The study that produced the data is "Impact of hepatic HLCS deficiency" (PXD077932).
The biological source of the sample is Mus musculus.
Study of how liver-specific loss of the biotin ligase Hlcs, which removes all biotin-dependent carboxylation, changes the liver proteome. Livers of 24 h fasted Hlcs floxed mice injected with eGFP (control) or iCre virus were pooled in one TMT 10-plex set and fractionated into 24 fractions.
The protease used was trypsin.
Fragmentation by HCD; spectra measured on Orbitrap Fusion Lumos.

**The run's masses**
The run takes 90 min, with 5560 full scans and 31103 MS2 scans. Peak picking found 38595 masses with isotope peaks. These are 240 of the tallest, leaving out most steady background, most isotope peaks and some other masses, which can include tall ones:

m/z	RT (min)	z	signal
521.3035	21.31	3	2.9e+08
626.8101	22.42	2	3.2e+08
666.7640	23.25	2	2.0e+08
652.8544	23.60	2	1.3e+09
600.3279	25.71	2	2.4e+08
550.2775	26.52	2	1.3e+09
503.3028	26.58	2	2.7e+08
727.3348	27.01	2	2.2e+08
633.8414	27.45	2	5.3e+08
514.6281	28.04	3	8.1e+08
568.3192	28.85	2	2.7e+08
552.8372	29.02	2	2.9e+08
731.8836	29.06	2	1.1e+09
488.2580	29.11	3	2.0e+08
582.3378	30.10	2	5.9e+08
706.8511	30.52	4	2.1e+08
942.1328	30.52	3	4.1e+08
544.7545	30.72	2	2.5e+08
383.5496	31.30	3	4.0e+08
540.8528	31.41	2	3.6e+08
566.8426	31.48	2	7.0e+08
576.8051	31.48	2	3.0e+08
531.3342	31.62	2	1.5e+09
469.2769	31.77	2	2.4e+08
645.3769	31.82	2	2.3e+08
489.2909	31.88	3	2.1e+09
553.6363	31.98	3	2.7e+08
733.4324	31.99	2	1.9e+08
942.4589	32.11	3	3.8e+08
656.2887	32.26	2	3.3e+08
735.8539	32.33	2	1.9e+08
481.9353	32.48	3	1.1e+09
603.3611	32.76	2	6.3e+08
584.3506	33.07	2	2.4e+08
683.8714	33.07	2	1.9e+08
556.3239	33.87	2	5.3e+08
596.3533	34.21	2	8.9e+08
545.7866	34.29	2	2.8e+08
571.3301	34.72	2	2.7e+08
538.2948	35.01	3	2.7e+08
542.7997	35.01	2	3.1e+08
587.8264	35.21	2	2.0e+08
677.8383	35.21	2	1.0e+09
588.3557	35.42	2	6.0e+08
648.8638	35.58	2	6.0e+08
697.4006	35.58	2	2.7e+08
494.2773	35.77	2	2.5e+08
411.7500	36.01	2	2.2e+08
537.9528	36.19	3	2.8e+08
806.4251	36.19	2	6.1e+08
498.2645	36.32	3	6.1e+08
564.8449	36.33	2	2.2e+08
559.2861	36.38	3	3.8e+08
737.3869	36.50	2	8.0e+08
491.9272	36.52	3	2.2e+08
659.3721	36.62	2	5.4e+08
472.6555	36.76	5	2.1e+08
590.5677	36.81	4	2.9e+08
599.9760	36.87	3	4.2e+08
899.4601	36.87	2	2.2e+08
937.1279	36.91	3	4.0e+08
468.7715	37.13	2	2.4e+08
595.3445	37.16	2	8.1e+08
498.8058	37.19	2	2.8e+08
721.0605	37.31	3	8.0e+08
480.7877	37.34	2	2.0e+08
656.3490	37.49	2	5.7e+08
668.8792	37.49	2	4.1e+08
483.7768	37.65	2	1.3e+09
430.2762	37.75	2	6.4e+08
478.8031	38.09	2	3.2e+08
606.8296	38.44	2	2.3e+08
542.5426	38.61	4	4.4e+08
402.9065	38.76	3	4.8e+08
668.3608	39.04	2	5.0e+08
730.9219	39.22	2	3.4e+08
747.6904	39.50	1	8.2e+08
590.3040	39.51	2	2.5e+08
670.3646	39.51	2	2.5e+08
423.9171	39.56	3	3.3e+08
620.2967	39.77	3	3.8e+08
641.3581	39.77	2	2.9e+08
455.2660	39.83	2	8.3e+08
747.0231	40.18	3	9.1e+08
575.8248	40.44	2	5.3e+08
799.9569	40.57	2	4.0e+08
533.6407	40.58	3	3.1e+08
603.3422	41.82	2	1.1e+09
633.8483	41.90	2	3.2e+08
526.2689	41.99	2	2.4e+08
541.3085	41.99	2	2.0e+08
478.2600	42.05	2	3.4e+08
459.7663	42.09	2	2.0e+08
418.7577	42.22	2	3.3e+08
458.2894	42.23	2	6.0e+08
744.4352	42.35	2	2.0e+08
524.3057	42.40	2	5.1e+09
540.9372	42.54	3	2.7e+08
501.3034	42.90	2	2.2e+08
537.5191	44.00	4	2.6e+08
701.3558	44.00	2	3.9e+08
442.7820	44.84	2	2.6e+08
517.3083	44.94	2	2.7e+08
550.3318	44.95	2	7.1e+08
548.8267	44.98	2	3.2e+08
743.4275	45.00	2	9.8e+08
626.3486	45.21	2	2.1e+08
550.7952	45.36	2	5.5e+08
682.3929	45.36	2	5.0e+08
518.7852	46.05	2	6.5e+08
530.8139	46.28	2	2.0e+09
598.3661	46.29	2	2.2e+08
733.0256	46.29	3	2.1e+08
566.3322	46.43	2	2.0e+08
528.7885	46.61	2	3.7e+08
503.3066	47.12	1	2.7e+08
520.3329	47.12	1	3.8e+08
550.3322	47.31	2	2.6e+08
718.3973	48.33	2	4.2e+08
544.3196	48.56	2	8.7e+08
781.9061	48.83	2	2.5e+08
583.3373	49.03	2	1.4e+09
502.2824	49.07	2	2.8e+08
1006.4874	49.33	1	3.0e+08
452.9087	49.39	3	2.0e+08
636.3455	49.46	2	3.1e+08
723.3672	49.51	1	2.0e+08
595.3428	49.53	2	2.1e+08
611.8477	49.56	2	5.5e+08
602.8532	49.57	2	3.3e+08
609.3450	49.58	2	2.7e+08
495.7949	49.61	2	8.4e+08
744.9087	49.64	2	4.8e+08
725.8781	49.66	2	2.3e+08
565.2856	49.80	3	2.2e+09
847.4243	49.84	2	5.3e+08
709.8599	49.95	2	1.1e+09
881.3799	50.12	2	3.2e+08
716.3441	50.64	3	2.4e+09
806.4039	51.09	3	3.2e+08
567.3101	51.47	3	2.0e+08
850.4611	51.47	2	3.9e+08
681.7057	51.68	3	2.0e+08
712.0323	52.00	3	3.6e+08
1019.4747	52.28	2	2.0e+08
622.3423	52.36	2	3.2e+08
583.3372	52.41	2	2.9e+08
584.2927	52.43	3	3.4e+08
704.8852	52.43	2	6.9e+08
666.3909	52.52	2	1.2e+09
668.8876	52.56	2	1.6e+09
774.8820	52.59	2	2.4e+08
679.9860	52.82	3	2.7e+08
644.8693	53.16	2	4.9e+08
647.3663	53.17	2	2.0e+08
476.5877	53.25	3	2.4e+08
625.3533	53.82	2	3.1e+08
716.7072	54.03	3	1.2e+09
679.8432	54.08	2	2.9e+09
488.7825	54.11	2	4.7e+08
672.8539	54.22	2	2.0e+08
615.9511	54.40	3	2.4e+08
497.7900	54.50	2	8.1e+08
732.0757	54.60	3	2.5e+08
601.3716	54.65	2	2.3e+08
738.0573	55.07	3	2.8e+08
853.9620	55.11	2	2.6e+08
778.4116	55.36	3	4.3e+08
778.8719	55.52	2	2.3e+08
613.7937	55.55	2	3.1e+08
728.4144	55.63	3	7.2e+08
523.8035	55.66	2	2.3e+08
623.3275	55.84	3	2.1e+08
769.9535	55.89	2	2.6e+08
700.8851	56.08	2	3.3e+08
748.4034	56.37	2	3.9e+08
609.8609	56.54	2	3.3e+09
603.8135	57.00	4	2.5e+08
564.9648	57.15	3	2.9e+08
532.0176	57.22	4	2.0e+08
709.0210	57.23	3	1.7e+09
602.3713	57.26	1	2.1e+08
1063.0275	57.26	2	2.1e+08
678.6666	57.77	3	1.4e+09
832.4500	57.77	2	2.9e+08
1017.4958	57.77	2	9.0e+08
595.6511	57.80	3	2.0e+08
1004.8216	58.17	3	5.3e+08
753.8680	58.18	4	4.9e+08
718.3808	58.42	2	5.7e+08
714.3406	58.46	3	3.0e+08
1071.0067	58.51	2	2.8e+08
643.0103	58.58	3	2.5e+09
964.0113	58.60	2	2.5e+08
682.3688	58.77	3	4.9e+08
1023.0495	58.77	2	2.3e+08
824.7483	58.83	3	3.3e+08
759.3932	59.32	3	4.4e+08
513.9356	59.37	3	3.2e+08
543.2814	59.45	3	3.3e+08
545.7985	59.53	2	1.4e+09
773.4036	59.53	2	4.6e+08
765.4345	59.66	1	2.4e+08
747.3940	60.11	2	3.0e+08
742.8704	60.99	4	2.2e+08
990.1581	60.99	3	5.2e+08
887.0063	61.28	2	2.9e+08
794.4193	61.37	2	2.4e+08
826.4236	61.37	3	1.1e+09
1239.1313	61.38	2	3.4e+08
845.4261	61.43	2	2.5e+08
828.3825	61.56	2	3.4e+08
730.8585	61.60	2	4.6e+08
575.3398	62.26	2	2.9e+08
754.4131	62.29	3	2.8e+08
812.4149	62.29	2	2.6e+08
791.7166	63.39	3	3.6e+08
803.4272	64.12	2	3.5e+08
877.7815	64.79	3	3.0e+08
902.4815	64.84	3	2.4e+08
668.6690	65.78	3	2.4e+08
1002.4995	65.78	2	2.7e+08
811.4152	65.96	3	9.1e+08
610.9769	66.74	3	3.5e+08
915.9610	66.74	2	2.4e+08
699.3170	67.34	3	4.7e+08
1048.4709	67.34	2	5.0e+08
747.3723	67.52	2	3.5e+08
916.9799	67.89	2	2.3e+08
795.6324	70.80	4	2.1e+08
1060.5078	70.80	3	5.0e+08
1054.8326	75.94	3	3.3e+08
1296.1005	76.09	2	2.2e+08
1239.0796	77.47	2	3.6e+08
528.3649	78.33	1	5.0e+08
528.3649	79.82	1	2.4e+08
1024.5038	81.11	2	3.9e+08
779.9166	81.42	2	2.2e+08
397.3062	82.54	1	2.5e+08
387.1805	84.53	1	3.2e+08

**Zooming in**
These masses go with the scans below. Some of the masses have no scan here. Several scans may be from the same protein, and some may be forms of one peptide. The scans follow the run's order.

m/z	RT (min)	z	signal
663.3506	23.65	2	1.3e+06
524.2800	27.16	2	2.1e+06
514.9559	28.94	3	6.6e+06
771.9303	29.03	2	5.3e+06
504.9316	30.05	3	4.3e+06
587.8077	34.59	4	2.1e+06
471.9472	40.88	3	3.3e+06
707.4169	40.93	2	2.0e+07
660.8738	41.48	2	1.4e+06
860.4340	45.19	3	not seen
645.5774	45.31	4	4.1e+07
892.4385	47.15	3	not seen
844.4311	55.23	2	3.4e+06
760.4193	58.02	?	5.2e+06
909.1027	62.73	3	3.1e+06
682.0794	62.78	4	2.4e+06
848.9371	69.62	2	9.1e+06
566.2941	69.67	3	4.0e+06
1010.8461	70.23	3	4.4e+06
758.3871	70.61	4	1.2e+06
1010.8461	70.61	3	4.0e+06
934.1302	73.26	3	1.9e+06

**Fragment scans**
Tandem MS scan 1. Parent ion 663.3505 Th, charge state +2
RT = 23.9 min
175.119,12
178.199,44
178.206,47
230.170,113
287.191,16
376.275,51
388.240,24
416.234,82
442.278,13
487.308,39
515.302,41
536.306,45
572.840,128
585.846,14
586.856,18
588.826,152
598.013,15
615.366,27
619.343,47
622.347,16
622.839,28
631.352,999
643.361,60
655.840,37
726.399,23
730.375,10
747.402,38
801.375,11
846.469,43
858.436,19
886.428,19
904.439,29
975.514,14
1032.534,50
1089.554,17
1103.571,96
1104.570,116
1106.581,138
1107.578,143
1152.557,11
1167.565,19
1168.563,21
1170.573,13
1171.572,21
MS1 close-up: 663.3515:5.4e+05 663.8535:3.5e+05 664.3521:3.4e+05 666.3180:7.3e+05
Likeliest peptide: [+229.1629]-GEVQM[+15.9949]C[+57.0215]K[+229.1629]
ID confidence: 0.90
Alternatives: none
Source protein: V-type immunoglobulin domain-containing suppressor of T-cell activation (Vsir, Q9D659)
Peak annotations:
230.170 intact tag
287.191 b1
376.275 y1
388.240 a2
416.234 b2
487.308 a3
515.302 b3
536.306 y2
615.366 a4
619.343 y3-CH4SO
631.352 parent-CH4SO++
643.361 b4
726.399 b5-CH4SO
747.402 y4-CH4SO
846.469 y5-CH4SO
886.428 b6-CH4SO
975.514 y6-CH4SO

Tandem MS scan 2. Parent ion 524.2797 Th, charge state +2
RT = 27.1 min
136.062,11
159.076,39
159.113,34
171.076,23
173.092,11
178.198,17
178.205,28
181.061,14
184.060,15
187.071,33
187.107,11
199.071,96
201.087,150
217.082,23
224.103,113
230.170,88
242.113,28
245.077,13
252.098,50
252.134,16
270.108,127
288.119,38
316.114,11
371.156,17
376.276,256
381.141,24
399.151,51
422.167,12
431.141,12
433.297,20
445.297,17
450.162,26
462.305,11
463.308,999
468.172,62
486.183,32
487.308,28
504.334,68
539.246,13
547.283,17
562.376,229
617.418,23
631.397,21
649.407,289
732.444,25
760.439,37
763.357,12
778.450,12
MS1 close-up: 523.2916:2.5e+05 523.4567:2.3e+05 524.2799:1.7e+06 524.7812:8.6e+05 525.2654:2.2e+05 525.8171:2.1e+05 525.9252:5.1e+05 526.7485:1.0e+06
Likeliest peptide: DAEDLQK[+229.1629]
ID confidence: 0.98
Alternatives: none
Source protein: Apolipoprotein E (Apoe, P08226)
Peak annotations:
159.076 a2
187.071 b2
230.170 intact tag
288.119 a3
316.114 b3
376.276 y1
431.141 b4
487.308 y2-NH3
504.334 y2
617.418 y3
732.444 y4

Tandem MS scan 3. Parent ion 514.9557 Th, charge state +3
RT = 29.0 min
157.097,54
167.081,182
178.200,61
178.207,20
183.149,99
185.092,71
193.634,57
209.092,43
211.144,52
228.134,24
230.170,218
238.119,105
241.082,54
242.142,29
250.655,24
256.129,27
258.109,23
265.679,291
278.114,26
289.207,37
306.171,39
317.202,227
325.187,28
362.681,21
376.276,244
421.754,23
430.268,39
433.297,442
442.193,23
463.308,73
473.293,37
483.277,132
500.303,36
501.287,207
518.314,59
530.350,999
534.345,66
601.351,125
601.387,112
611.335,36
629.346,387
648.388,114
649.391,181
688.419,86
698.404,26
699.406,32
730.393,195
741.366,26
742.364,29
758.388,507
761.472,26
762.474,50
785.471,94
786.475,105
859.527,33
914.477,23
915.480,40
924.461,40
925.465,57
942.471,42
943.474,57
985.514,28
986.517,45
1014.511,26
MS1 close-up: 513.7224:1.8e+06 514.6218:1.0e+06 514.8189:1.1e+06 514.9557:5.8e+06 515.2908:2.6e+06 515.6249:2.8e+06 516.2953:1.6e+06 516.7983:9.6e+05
Likeliest peptide: [+229.1629]-SPSQEPSAPGK[+229.1629]
ID confidence: 0.99
Alternatives: none
Source protein: Eukaryotic translation initiation factor 3 subunit B (Eif3b, Q8JZQ9)
Peak annotations:
157.097 internal PS-CO
167.081 internal PS-H2O
185.092 internal PS
230.170 intact tag
238.119 internal PSA-H2O
256.129 internal PSA
258.109 internal QE
265.679 y3++
289.207 a1
317.202 b1
376.276 y1
433.297 y2
442.193 internal PSQE
473.293 a3
483.277 b3-H2O
501.287 b3
530.350 y3
601.351 a4
601.387 y4
611.335 b4-H2O
629.346 b4
688.419 y5
730.393 a5
741.366 b5-NH3
758.388 b5
785.471 y6
914.477 a7
924.461 b7-H2O
942.471 b7

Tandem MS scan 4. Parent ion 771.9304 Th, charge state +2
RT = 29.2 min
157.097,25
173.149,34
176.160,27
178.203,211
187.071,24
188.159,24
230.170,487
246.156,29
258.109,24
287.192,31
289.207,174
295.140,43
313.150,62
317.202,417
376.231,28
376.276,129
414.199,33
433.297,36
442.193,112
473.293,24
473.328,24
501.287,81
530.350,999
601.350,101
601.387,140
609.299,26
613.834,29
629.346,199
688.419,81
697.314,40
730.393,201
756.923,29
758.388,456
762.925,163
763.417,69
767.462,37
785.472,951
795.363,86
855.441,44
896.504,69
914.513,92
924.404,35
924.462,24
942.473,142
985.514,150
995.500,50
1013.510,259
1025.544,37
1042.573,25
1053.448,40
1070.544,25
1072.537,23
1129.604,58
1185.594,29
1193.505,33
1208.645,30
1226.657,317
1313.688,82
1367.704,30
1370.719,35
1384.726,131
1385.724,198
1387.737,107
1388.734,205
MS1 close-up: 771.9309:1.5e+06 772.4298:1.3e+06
The same neutral mass as scan 3, at another charge and at about the same time. Recurring here: that scan's b5, b7, y1, y2, y3, y4, y5 and y6.
Likeliest peptide: [+229.1629]-SPSQEPSAPGK[+229.1629]
ID confidence: 0.99
Alternatives: none
Source protein: Eukaryotic translation initiation factor 3 subunit B (Eif3b, Q8JZQ9)
Peak annotations:
230.170 intact tag
258.109 internal QE
289.207 a1
295.140 internal PSQ-H2O
313.150 internal PSQ
317.202 b1
376.276 y1
433.297 y2
442.193 internal PSQE
473.293 a3
501.287 b3
530.350 y3
601.350 a4
601.387 y4
613.834 y10++
629.346 b4
688.419 y5
730.393 a5
758.388 b5
762.925 parent-H2O++
763.417 parent-NH3++
767.462 y6-H2O
785.472 y6
855.441 b6
896.504 y7-H2O
914.513 y7
924.462 b7-H2O
942.473 b7
985.514 a8
995.500 b8-H2O
1013.510 b8
1025.544 y8-NH3
1042.573 y8
1129.604 y9
1208.645 y10-H2O
1226.657 y10

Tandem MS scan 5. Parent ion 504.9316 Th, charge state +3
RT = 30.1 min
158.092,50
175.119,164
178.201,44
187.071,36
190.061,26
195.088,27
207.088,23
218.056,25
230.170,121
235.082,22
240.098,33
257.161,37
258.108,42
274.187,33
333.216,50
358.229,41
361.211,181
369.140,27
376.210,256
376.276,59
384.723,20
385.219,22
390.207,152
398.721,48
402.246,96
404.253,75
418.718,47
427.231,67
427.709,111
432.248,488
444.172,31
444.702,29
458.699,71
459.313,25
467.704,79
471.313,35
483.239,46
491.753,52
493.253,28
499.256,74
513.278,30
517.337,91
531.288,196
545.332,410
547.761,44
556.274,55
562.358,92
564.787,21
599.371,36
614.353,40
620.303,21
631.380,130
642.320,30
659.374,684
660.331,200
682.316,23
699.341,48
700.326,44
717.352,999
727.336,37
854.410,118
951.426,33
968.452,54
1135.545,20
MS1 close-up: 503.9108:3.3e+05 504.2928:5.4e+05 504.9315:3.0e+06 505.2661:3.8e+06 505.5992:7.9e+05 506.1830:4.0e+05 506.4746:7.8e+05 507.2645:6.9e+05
Likeliest peptide: [+229.1629]-MALNHGEEQVR
ID confidence: 0.99
Alternatives: none
Source protein: Bisphosphoglycerate mutase (Bpgm, P15327)
Peak annotations:
158.092 y1-NH3
175.119 y1
187.071 internal GE
195.088 internal HG
230.170 intact tag
240.098 internal EQ-H2O
257.161 y2-NH3
258.108 internal EQ
274.187 y2
333.216 a1
361.211 b1
385.219 y3-NH3
390.207 b5-NH3++
398.721 b5++
402.246 y3
404.253 a2
418.718 b6-NH3++
427.231 b6++
427.709 y7++
432.248 b2
444.172 internal GEEQ
483.239 b7-NH3++
491.753 b7++
499.256 parent-NH3+++
513.278 y4-H2O
517.337 a3
531.288 y4
545.332 b3
547.761 b8-NH3++
556.274 b8++
620.303 b9++
631.380 a4
642.320 y5-H2O
659.374 b4
660.331 y5
699.341 y6-H2O
700.326 y6-NH3
717.352 y6
854.410 y7
951.426 y8-NH3
968.452 y8
1135.545 y10-NH3

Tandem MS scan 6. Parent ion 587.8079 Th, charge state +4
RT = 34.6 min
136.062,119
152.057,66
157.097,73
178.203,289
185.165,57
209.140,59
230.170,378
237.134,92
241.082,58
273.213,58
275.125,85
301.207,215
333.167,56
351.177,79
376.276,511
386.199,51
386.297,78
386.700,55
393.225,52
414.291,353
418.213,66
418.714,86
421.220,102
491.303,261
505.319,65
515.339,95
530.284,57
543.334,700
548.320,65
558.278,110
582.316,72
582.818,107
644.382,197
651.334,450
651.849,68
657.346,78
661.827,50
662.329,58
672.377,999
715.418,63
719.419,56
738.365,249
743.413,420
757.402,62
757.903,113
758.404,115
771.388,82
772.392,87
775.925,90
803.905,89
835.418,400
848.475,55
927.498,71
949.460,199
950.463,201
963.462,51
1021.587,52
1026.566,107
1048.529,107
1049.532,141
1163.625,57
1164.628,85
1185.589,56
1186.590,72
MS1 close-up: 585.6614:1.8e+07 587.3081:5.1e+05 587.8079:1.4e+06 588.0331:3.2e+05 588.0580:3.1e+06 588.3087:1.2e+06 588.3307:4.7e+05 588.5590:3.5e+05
Likeliest peptide: [+229.1629]-AIEEAPSVHHVNPSC[+57.0215]K[+229.1629]D
ID confidence: 0.99
Alternatives: none
Source protein: Prostaglandin E synthase 2 (Ptges2, Q8BWM0)
Peak annotations:
209.140 internal VH-CO
230.170 intact tag
237.134 internal VH
273.213 a1
275.125 internal HH
301.207 b1
351.177 internal HVN
386.297 a2
414.291 b2
418.213 y5++
421.220 internal PSVH
491.303 y2
515.339 a3
543.334 b3
558.278 internal PSVHH
582.316 b9++
644.382 a4
651.334 y3
657.346 internal PSVHHV
661.827 y9++
662.329 y9++ iso1
672.377 b4
715.418 a5
738.365 y4
743.413 b5
757.402 b12++
757.903 b12++ iso1
758.404 b12++ iso2
835.418 y5
927.498 b7
949.460 y6
950.463 y6 iso1
1026.566 b8
1048.529 y7
1163.625 b9
1185.589 y8
1186.590 y8 iso1

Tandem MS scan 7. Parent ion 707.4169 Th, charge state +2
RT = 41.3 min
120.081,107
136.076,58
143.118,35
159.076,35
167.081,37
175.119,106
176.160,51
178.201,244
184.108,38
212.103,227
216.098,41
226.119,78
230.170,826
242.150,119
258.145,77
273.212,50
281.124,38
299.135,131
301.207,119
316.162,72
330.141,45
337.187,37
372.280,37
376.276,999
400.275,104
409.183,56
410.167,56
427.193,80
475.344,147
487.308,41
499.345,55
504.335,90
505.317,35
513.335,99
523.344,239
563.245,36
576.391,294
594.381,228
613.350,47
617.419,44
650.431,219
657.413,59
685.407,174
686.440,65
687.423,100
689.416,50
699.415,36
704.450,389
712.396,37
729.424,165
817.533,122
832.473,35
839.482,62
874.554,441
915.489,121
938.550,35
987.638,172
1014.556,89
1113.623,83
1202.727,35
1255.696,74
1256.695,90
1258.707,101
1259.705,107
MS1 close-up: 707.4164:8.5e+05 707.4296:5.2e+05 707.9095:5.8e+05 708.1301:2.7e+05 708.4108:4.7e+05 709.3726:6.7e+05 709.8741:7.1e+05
Likeliest peptide: [+229.1629]-AVVGEPGVTVTR
ID confidence: 0.99
Alternatives: none
Source protein: Transketolase (Tkt, P40142)
Peak annotations:
175.119 y1
230.170 intact tag
273.212 a1
301.207 b1
372.280 a2
400.275 b2
499.345 b3
657.413 a5
685.407 b5
712.396 y7-NH3
729.424 y7
839.482 b7
915.489 y9
938.550 b8
1014.556 y10
1113.623 y11

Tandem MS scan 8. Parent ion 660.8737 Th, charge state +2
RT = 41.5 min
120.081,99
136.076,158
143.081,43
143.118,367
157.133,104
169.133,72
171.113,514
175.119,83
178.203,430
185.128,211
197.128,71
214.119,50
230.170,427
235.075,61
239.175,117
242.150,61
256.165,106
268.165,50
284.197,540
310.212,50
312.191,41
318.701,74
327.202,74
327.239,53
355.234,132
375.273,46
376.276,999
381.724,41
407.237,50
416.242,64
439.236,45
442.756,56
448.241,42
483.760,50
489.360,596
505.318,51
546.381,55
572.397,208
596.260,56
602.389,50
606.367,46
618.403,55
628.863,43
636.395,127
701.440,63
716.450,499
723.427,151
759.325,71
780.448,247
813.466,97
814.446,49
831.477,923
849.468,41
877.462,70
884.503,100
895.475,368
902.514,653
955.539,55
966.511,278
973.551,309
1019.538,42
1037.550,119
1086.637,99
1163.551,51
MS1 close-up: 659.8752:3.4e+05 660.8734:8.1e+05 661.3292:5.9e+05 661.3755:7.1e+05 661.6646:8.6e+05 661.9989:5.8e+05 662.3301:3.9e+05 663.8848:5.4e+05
Likeliest peptide: ALVAM[+15.9949]NESLK[+229.1629]
ID confidence: 0.98
Alternatives: none
Source protein: Coiled-coil domain-containing protein 93 (Ccdc93, Q7TQK5)
Peak annotations:
157.133 a2
185.128 b2
230.170 intact tag
284.197 b3
327.239 a4
355.234 b4
376.276 y1
483.760 y6++
489.360 y2
902.514 y6-CH4SO
966.511 y6
973.551 y7-CH4SO
1019.538 y7-H2O
1037.550 y7

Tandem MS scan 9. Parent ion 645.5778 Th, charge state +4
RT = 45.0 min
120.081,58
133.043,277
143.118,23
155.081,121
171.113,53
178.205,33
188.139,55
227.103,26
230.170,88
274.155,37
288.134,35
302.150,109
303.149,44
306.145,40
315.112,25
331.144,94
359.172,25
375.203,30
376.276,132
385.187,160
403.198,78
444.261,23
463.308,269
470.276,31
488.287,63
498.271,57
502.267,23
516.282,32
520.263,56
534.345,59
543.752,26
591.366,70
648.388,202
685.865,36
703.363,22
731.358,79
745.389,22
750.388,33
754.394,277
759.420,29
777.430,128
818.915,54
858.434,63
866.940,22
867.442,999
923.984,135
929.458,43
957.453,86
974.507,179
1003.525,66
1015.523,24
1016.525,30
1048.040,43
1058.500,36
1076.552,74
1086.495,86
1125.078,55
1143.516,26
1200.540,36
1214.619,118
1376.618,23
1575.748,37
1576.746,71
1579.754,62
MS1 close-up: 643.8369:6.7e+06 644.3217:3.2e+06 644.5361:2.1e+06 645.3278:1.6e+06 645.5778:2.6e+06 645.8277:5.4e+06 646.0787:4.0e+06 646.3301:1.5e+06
Likeliest peptide: LGC[+57.0215]PGFTLPEHRPNPEEGGASK[+229.1629]
ID confidence: 0.99
Alternatives: none
Source protein: Glutamate--cysteine ligase catalytic subunit (Gclc, P97494)
Peak annotations:
120.081 immonium F
133.043 immonium C(cam)
143.118 a2
155.081 internal PG
171.113 b2
227.103 internal PE
230.170 intact tag
288.134 internal GFT-H2O
302.150 internal PGF
303.149 a3
306.145 internal GFT
315.112 internal GC[+57.0215]P
331.144 b3
376.276 y1
403.198 internal PGFT
463.308 y2
502.267 y8++
516.282 internal PGFTL
520.263 internal PEHR
534.345 y3
591.366 y4
648.388 y5
685.865 y11++
731.358 internal PEHRPN
745.389 y12-H2O++
750.388 y19+++
754.394 y12++
759.420 y6-H2O
777.430 y6
818.915 y13++
858.434 y14-H2O++
867.442 y14++
923.984 y15++
957.453 b17-H2O++
974.507 y16++
1003.525 y8
1048.040 y17++
1076.552 y18++
1125.078 y19++
1214.619 y10

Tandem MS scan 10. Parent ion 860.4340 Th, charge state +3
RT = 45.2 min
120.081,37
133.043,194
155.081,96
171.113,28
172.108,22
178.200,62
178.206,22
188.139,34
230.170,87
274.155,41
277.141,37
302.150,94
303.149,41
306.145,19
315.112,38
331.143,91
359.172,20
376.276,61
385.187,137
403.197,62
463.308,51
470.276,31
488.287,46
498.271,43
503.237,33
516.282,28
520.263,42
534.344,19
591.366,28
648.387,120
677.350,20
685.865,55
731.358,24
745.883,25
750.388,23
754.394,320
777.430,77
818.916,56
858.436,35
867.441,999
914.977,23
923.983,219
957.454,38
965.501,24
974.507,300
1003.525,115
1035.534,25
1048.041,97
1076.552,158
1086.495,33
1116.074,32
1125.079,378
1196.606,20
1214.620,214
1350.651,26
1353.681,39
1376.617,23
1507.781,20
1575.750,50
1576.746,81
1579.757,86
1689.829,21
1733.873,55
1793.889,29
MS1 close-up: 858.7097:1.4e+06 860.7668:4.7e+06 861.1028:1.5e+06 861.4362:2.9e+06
The same neutral mass as scan 9, in a different charge state and at about the same time. Recurring here: that scan's y13++, y14++, y15++, y16++, y17++, y18++, y19++ and y19+++.
Likeliest peptide: LGC[+57.0215]PGFTLPEHRPNPEEGGASK[+229.1629]
ID confidence: 0.99
Alternatives: none
Source protein: Glutamate--cysteine ligase catalytic subunit (Gclc, P97494)
Peak annotations:
120.081 immonium F
133.043 immonium C(cam)
155.081 internal PG
171.113 b2
230.170 intact tag
302.150 internal PGF
303.149 a3
306.145 internal GFT
315.112 internal GC[+57.0215]P
331.143 b3
376.276 y1
403.197 internal PGFT
463.308 y2
516.282 internal PGFTL
520.263 internal PEHR
534.344 y3
591.366 y4
648.387 y5
677.350 y11-NH3++
685.865 y11++
731.358 internal PEHRPN
745.883 y12-NH3++
750.388 y19+++
754.394 y12++
777.430 y6
818.916 y13++
858.436 y14-H2O++
867.441 y14++
914.977 y15-H2O++
923.983 y15++
957.454 b17-H2O++
965.501 y16-H2O++
974.507 y16++
1003.525 y8
1048.041 y17++
1076.552 y18++
1116.074 y19-H2O++
1125.079 y19++
1196.606 y10-H2O
1214.620 y10
1507.781 y12
1733.873 y14

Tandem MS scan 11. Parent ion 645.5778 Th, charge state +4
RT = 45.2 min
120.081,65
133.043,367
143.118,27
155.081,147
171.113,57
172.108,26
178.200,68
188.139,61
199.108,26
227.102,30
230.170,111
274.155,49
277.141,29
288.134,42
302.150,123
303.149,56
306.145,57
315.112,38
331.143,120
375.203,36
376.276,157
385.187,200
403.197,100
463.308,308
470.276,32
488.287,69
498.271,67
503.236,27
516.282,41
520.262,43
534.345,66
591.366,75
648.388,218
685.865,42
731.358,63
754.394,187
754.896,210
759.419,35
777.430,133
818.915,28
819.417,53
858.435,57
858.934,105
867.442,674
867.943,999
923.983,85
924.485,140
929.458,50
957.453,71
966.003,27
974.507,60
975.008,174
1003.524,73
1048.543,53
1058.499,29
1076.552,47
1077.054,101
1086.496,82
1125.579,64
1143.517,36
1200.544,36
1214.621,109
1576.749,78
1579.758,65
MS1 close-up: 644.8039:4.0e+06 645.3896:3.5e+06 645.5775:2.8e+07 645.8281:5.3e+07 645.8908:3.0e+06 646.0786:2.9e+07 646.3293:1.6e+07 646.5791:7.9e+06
Same precursor as scan 9 and at about the same time. The peaks in common include scan 9's y10, y11++, y12++, y13++, y14++, y15++, y16++ and y18++.
Likeliest peptide: LGC[+57.0215]PGFTLPEHRPNPEEGGASK[+229.1629]
ID confidence: 0.99
Alternatives: none
Source protein: Glutamate--cysteine ligase catalytic subunit (Gclc, P97494)
Peak annotations:
120.081 immonium F
133.043 immonium C(cam)
143.118 a2
155.081 internal PG
171.113 b2
199.108 internal PE-CO
227.102 internal PE
230.170 intact tag
288.134 internal GFT-H2O
302.150 internal PGF
303.149 a3
306.145 internal GFT
315.112 internal GC[+57.0215]P
331.143 b3
376.276 y1
403.197 internal PGFT
463.308 y2
516.282 internal PGFTL
520.262 internal PEHR
534.345 y3
591.366 y4
648.388 y5
685.865 y11++
731.358 internal PEHRPN
754.394 y12++
754.896 y12++ iso1
759.419 y6-H2O
777.430 y6
818.915 y13++
819.417 y13++ iso1
858.435 y14-H2O++
858.934 y14-NH3++
867.442 y14++
867.943 y14++ iso1
923.983 y15++
924.485 y15++ iso1
957.453 b17-H2O++
966.003 y16-NH3++
974.507 y16++
1003.524 y8
1076.552 y18++
1077.054 y18++ iso1
1214.621 y10

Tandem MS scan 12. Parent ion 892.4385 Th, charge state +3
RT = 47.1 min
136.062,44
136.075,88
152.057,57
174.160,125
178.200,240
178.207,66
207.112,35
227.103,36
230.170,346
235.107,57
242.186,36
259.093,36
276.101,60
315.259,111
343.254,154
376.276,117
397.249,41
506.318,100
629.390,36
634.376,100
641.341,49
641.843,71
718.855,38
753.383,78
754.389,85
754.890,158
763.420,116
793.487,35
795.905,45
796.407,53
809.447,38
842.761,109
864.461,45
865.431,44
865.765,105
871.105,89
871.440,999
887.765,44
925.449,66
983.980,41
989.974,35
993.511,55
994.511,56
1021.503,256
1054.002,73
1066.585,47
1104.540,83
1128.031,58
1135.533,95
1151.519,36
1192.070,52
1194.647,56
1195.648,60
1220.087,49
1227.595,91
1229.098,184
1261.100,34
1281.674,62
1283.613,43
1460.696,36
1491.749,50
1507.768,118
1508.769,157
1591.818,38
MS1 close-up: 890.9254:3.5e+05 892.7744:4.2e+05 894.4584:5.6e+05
Likeliest peptide: [+229.1629]-IYQEEEM[+15.9949]PESGAGSEFNRK[+229.1629]
ID confidence: 0.99
Alternatives: none
Source protein: General transcription factor IIF subunit 1 (Gtf2f1, Q3THK3)
Peak annotations:
136.075 immonium Y
230.170 intact tag
315.259 a1
343.254 b1
376.276 y1
397.249 y4++
506.318 b2
629.390 y3-NH3
634.376 b3
641.341 y10++
641.843 y10++ iso1
754.389 y12++
763.420 b4
793.487 y4
871.105 parent-CH4SO+++
993.511 a6
994.511 a6 iso1
1021.503 b6
1066.585 y7
1104.540 b7-CH4SO
1151.519 b7-NH3
1194.647 y9
1195.648 y9 iso1
1281.674 y10
1507.768 y12
1508.769 y12 iso1

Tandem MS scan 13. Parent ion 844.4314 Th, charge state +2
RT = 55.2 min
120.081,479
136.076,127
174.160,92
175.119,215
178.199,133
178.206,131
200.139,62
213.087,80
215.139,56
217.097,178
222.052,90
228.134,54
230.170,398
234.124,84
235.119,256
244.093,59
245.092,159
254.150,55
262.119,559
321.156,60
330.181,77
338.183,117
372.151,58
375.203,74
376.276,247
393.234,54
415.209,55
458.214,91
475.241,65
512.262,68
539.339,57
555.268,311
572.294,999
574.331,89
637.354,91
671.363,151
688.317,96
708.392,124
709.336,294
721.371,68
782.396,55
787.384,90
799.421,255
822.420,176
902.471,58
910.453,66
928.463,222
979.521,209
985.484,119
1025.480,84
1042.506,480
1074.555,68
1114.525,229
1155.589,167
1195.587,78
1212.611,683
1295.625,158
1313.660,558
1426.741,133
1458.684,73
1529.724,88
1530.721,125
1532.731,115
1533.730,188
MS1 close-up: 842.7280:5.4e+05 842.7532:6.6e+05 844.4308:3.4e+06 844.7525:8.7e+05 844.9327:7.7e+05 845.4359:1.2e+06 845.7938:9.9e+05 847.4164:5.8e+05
Likeliest peptide: [+229.1629]-YSNDLYELQASR
ID confidence: 0.99
Alternatives: none
Source protein: Host cell factor 1 (Hcfc1, Q61191)
Peak annotations:
136.076 immonium Y
175.119 y1
230.170 intact tag
393.234 b1
574.331 y5
709.336 b4
822.420 b5
979.521 y8
985.484 b6
1114.525 b7
1295.625 y11

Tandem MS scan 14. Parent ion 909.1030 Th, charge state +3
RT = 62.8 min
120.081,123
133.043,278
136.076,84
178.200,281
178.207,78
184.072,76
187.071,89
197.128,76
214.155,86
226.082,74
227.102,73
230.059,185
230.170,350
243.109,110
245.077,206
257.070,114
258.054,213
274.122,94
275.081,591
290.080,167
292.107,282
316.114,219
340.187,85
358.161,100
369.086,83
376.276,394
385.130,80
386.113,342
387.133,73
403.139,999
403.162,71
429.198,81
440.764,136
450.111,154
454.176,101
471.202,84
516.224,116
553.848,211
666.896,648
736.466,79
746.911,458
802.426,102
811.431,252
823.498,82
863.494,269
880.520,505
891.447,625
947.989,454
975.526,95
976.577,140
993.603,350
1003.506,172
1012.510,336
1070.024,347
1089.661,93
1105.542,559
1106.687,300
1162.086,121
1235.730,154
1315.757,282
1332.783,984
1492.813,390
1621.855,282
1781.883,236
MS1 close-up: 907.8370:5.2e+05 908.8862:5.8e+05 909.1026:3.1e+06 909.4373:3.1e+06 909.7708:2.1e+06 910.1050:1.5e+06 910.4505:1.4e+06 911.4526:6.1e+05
Likeliest peptide: C[+57.0215]NQIADELC[+57.0215]EC[+57.0215]PELLGSGFRK[+229.1629]
ID confidence: 0.99
Alternatives: none
Source protein: Glutamate--cysteine ligase catalytic subunit (Gclc, P97494)
Peak annotations:
120.081 immonium F
133.043 a1
187.071 internal AD
227.102 internal PE
230.170 intact tag
243.109 internal NQ
245.077 internal DE
257.070 b2-H2O
258.054 b2-NH3
274.122 internal LC[+57.0215]
275.081 b2
290.080 internal C[+57.0215]E
316.114 internal ADE
340.187 internal PEL
358.161 internal DEL
376.276 y1
385.130 b3-H2O
386.113 b3-NH3
387.133 internal EC[+57.0215]P
403.139 b3
403.162 internal ELC[+57.0215]
429.198 internal IADE
440.764 y6++
450.111 internal C[+57.0215]EC[+57.0215]
516.224 b4
553.848 y8++
666.896 y10++
736.466 y4
746.911 y11++
802.426 y12-H2O++
811.431 y12++
823.498 y5
863.494 y6-NH3
880.520 y6
891.447 y13++
947.989 y14++
976.577 y7-NH3
993.603 y7
1003.506 y15-H2O++
1012.510 y15++
1070.024 y16++
1089.661 y8-NH3
1105.542 y17++
1106.687 y8
1162.086 y18++
1235.730 y9
1315.757 y10-NH3
1332.783 y10
1492.813 y11
1621.855 y12
1781.883 y13

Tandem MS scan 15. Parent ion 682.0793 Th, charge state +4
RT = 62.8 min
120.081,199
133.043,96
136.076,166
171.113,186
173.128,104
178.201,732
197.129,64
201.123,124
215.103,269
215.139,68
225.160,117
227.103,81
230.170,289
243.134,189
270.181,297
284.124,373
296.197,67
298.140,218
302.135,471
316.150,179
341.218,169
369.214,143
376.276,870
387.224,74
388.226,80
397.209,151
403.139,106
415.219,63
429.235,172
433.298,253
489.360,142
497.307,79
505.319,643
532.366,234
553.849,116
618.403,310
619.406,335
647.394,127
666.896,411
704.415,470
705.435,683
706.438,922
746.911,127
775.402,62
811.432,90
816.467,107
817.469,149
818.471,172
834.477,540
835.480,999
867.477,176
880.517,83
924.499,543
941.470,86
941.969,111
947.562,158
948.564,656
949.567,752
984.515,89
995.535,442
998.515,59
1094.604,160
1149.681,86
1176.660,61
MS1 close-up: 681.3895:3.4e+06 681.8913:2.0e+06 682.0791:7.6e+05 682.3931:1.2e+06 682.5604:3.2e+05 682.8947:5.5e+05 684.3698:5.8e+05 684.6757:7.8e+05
Same neutral mass as scan 14, at another charge and at about the same time. Shared peaks include that scan's b3, y1, y6, y8++, y10++, y11++ and y12++.
Likeliest peptide: C[+57.0215]NQIADELC[+57.0215]EC[+57.0215]PELLGSGFRK[+229.1629]
ID confidence: 0.90
Alternatives: none
Source protein: Glutamate--cysteine ligase catalytic subunit (Gclc, P97494)
Peak annotations:
120.081 immonium F
133.043 a1
230.170 intact tag
376.276 y1
403.139 b3
497.307 y7++
553.849 y8++
666.896 y10++
746.911 y11++
811.432 y12++
880.517 y6

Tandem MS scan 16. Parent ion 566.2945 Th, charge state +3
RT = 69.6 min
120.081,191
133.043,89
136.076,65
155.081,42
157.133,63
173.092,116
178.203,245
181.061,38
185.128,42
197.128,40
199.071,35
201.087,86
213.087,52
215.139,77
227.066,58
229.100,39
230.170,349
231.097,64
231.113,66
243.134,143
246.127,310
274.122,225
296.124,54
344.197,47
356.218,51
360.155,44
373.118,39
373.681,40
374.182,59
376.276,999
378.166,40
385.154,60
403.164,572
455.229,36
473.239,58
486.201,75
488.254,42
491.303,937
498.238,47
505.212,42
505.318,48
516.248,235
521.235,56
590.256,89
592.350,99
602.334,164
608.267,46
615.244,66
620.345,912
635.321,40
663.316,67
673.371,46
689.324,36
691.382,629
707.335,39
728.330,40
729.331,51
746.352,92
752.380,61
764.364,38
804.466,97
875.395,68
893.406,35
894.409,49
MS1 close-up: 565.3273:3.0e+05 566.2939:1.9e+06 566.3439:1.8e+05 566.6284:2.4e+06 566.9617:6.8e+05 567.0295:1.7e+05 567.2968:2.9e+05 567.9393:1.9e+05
Likeliest peptide: C[+57.0215]LELFTELAEDK[+229.1629]
ID confidence: 0.99
Alternatives: none
Source protein: Heat shock protein HSP 90-alpha (Hsp90aa1, P07901)
Peak annotations:
120.081 immonium F
133.043 a1
157.133 internal LA-CO
173.092 internal AE-CO
185.128 internal LA
201.087 internal AE
213.087 internal TE-H2O
215.139 internal LE-CO
230.170 intact tag
231.097 internal TE
243.134 internal LE
246.127 a2
274.122 b2
356.218 internal LEL
360.155 internal FTE-H2O
376.276 y1
378.166 internal FTE
385.154 b3-H2O
403.164 b3
488.254 a4
491.303 y2
498.238 b4-H2O
516.248 b4
602.334 y3-H2O
620.345 y3
635.321 a5
663.316 b5
673.371 y4-H2O
691.382 y4
746.352 b6-H2O
764.364 b6
804.466 y5
875.395 b7-H2O
893.406 b7

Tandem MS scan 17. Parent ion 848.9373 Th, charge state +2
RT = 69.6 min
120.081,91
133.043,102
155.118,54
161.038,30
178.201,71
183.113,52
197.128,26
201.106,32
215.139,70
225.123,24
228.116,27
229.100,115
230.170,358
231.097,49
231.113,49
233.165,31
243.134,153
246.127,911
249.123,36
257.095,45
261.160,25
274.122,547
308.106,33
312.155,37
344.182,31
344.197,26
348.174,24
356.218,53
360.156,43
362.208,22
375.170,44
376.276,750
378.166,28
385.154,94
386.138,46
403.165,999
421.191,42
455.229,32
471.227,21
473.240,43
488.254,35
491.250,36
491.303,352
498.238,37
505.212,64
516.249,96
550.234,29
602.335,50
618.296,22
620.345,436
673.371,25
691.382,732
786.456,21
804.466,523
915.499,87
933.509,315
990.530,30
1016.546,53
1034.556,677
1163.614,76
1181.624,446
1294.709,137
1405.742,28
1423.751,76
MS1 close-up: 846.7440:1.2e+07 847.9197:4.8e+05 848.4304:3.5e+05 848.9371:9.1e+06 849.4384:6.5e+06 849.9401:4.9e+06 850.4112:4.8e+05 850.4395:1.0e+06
The same neutral mass as scan 16, at another charge and at about the same time. Shared peaks include scan 16's b2, b3, b4, y1, y2, y3, y4 and y5.
Likeliest peptide: C[+57.0215]LELFTELAEDK[+229.1629]
ID confidence: 0.99
Alternatives: none
Source protein: Heat shock protein HSP 90-alpha (Hsp90aa1, P07901)
Peak annotations:
120.081 immonium F
133.043 a1
215.139 internal LE-CO
225.123 internal LE-H2O
230.170 intact tag
231.097 internal TE
231.113 internal FT-H2O
233.165 internal LF-CO
243.134 internal LE
246.127 a2
249.123 internal FT
261.160 internal LF
274.122 b2
344.182 internal TEL
344.197 internal LFT-H2O
356.218 internal LEL
360.156 internal FTE-H2O
362.208 internal LFT
375.170 a3
376.276 y1
378.166 internal FTE
385.154 b3-H2O
403.165 b3
488.254 a4
491.250 internal ELFT
491.303 y2
498.238 b4-H2O
516.249 b4
602.335 y3-H2O
620.345 y3
673.371 y4-H2O
691.382 y4
786.456 y5-H2O
804.466 y5
915.499 y6-H2O
933.509 y6
1016.546 y7-H2O
1034.556 y7
1163.614 y8-H2O
1181.624 y8
1294.709 y9
1405.742 y10-H2O
1423.751 y10

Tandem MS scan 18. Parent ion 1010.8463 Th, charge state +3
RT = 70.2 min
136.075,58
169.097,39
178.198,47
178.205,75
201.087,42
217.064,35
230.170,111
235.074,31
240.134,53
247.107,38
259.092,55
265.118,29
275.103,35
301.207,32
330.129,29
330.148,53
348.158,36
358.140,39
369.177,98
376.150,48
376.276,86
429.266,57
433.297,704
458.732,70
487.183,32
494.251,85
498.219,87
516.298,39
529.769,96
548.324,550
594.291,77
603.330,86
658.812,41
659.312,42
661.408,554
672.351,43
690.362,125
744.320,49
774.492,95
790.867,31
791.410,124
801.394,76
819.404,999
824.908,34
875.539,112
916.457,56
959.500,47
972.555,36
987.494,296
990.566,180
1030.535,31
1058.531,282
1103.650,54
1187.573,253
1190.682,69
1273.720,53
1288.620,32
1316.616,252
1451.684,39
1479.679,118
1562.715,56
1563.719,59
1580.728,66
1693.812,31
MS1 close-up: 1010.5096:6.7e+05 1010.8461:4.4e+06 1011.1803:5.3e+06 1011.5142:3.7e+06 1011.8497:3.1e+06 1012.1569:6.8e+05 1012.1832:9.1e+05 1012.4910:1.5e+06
Likeliest peptide: [+229.1629]-AQSSSEPAAEEYTLM[+15.9949]SIDTIIN[+0.9840]GK[+229.1629]
ID confidence: 0.99
Alternatives: none
Source protein: Glutamate--cysteine ligase catalytic subunit (Gclc, P97494)
Peak annotations:
136.075 immonium Y
169.097 internal PA
201.087 internal AE
217.064 internal M[+15.9949]S-H2O
230.170 intact tag
235.074 internal M[+15.9949]S
240.134 internal PAA
247.107 internal YT-H2O
259.092 internal EE
265.118 internal YT
301.207 b1
330.129 internal AEE
330.148 internal LM[+15.9949]S-H2O
348.158 internal LM[+15.9949]S
369.177 internal EPAA
376.276 y1
429.266 b2
433.297 y2
498.219 internal PAAEE
516.298 b3
548.324 y3
603.330 b4
661.408 y4
672.351 b5-H2O
690.362 b5
774.492 y5
791.410 a6
801.394 b6-H2O
819.404 b6
875.539 y6
916.457 b7
959.500 a8
972.555 y7-H2O
987.494 b8
990.566 y7
1030.535 a9
1058.531 b9
1103.650 y8
1187.573 b10
1190.682 y9
1273.720 y10-CH4SO
1288.620 a11
1316.616 b11
1451.684 a12
1479.679 b12
1562.715 b13-H2O
1563.719 b13-H2O iso1
1580.728 b13
1693.812 b14

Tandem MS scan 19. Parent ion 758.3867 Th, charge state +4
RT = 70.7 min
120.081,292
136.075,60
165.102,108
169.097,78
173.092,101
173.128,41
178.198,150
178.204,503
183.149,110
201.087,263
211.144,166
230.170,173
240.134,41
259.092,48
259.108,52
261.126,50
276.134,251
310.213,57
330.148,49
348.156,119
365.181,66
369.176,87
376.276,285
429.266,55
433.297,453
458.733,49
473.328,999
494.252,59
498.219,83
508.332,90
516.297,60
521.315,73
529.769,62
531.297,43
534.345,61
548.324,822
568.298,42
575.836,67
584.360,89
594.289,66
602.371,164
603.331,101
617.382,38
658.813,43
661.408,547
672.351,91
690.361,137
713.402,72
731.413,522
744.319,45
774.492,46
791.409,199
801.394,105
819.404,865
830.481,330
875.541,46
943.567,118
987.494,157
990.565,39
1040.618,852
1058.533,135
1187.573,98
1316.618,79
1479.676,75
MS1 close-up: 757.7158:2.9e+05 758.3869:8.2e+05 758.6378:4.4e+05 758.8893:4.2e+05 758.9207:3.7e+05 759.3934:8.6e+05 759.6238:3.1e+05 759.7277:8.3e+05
Same neutral mass as scan 18, at another charge and at about the same time. Shared peaks include scan 18's b12, y1, y2, y3, y4, y5, y6 and y7.
Likeliest peptide: [+229.1629]-AQSSSEPAAEEYTLM[+15.9949]SIDTIIN[+0.9840]GK[+229.1629]
ID confidence: 0.99
Alternatives: none
Source protein: Glutamate--cysteine ligase catalytic subunit (Gclc, P97494)
Peak annotations:
136.075 immonium Y
230.170 intact tag
240.134 internal PAA
330.148 internal LM[+15.9949]S-H2O
348.156 internal LM[+15.9949]S
369.176 internal EPAA
376.276 y1
429.266 b2
433.297 y2
498.219 internal PAAEE
516.297 b3
531.297 y3-NH3
548.324 y3
603.331 b4
661.408 y4
672.351 b5-H2O
690.361 b5
774.492 y5
791.409 a6
801.394 b6-H2O
819.404 b6
875.541 y6
987.494 b8
990.565 y7
1058.533 b9
1187.573 b10
1316.618 b11
1479.676 b12

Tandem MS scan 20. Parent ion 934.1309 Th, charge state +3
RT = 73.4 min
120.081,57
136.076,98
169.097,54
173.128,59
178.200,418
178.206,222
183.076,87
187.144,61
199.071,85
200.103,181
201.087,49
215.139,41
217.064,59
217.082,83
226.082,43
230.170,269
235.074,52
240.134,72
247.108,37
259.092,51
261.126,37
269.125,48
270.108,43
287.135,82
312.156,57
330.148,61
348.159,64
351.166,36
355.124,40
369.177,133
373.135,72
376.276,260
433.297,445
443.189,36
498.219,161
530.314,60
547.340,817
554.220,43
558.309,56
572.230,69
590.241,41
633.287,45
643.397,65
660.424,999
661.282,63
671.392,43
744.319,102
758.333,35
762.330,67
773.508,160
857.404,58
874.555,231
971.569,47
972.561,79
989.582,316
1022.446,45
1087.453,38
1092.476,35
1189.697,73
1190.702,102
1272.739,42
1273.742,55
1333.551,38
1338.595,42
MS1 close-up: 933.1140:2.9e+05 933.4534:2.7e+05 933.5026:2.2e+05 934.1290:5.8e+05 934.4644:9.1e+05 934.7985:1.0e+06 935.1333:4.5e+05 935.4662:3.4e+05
Likeliest peptide: AQSSSEPAAEEYTLM[+15.9949]SIDTIINGK[+229.1629]
ID confidence: 0.99
Alternatives: none
Source protein: Glutamate--cysteine ligase catalytic subunit (Gclc, P97494)
Peak annotations:
136.076 immonium Y
169.097 internal PA
183.076 b2-NH3
187.144 internal TL-CO
199.071 internal SE-H2O
200.103 b2
201.087 internal AE
215.139 internal TL
217.064 internal M[+15.9949]S-H2O
217.082 internal SE
230.170 intact tag
235.074 internal M[+15.9949]S
240.134 internal PAA
259.092 internal EE
261.126 internal LM[+15.9949]
269.125 b3-H2O
270.108 b3-NH3
287.135 b3
330.148 internal LM[+15.9949]S-H2O
348.159 internal LM[+15.9949]S
369.177 internal EPAA
376.276 y1
433.297 y2
443.189 b5-H2O
498.219 internal PAAEE
530.314 y3-NH3
547.340 y3
572.230 b6-H2O
590.241 b6
643.397 y4-NH3
660.424 y4
661.282 internal PAAEEY
758.333 b8
773.508 y5
874.555 y6
971.569 y7-H2O
972.561 y7-NH3
989.582 y7
1087.453 b11
1189.697 y9
1190.702 y9 iso1
1272.739 y10-CH4SO
1273.742 y10-CH4SO iso1
1333.551 b13-H2O

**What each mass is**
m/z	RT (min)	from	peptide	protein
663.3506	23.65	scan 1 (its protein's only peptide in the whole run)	[+229.1629]-GEVQM[+15.9949]C[+57.0215]K[+229.1629]	Vsir (rests on one peptide)
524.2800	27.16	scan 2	DAEDLQK[+229.1629]	Apoe
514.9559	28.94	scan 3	[+229.1629]-SPSQEPSAPGK[+229.1629]	Eif3b
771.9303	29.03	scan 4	[+229.1629]-SPSQEPSAPGK[+229.1629]	Eif3b
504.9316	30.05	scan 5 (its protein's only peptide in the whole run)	[+229.1629]-MALNHGEEQVR	Bpgm (rests on one peptide)
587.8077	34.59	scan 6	[+229.1629]-AIEEAPSVHHVNPSC[+57.0215]K[+229.1629]D	Ptges2
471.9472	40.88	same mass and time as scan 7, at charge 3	[+229.1629]-AVVGEPGVTVTR	Tkt
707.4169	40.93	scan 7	[+229.1629]-AVVGEPGVTVTR	Tkt
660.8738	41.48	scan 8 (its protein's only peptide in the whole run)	ALVAM[+15.9949]NESLK[+229.1629]	Ccdc93 (rests on one peptide)
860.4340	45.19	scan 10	LGC[+57.0215]PGFTLPEHRPNPEEGGASK[+229.1629]	Gclc
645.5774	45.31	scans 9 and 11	LGC[+57.0215]PGFTLPEHRPNPEEGGASK[+229.1629]	Gclc
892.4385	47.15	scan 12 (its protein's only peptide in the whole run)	[+229.1629]-IYQEEEM[+15.9949]PESGAGSEFNRK[+229.1629]	Gtf2f1 (rests on one peptide)
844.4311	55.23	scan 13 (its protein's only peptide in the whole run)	[+229.1629]-YSNDLYELQASR	Hcfc1 (rests on one peptide)
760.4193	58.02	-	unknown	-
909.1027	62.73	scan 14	C[+57.0215]NQIADELC[+57.0215]EC[+57.0215]PELLGSGFRK[+229.1629]	Gclc
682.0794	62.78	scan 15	C[+57.0215]NQIADELC[+57.0215]EC[+57.0215]PELLGSGFRK[+229.1629]	Gclc
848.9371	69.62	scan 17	C[+57.0215]LELFTELAEDK[+229.1629]	Hsp90aa1
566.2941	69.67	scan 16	C[+57.0215]LELFTELAEDK[+229.1629]	Hsp90aa1
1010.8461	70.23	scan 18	[+229.1629]-AQSSSEPAAEEYTLM[+15.9949]SIDTIIN[+0.9840]GK[+229.1629]	Gclc
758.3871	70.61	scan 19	[+229.1629]-AQSSSEPAAEEYTLM[+15.9949]SIDTIIN[+0.9840]GK[+229.1629]	Gclc
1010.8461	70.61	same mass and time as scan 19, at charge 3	[+229.1629]-AQSSSEPAAEEYTLM[+15.9949]SIDTIIN[+0.9840]GK[+229.1629]	Gclc
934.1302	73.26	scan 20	AQSSSEPAAEEYTLM[+15.9949]SIDTIINGK[+229.1629]	Gclc

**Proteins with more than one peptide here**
- Scans 9, 10, 11, 14, 15, 18, 19 and 20: 3 peptides of Glutamate--cysteine ligase catalytic subunit (Gclc, P97494). These scans cover residues 150-171, 504-527 and 605-625 of its 637 residues.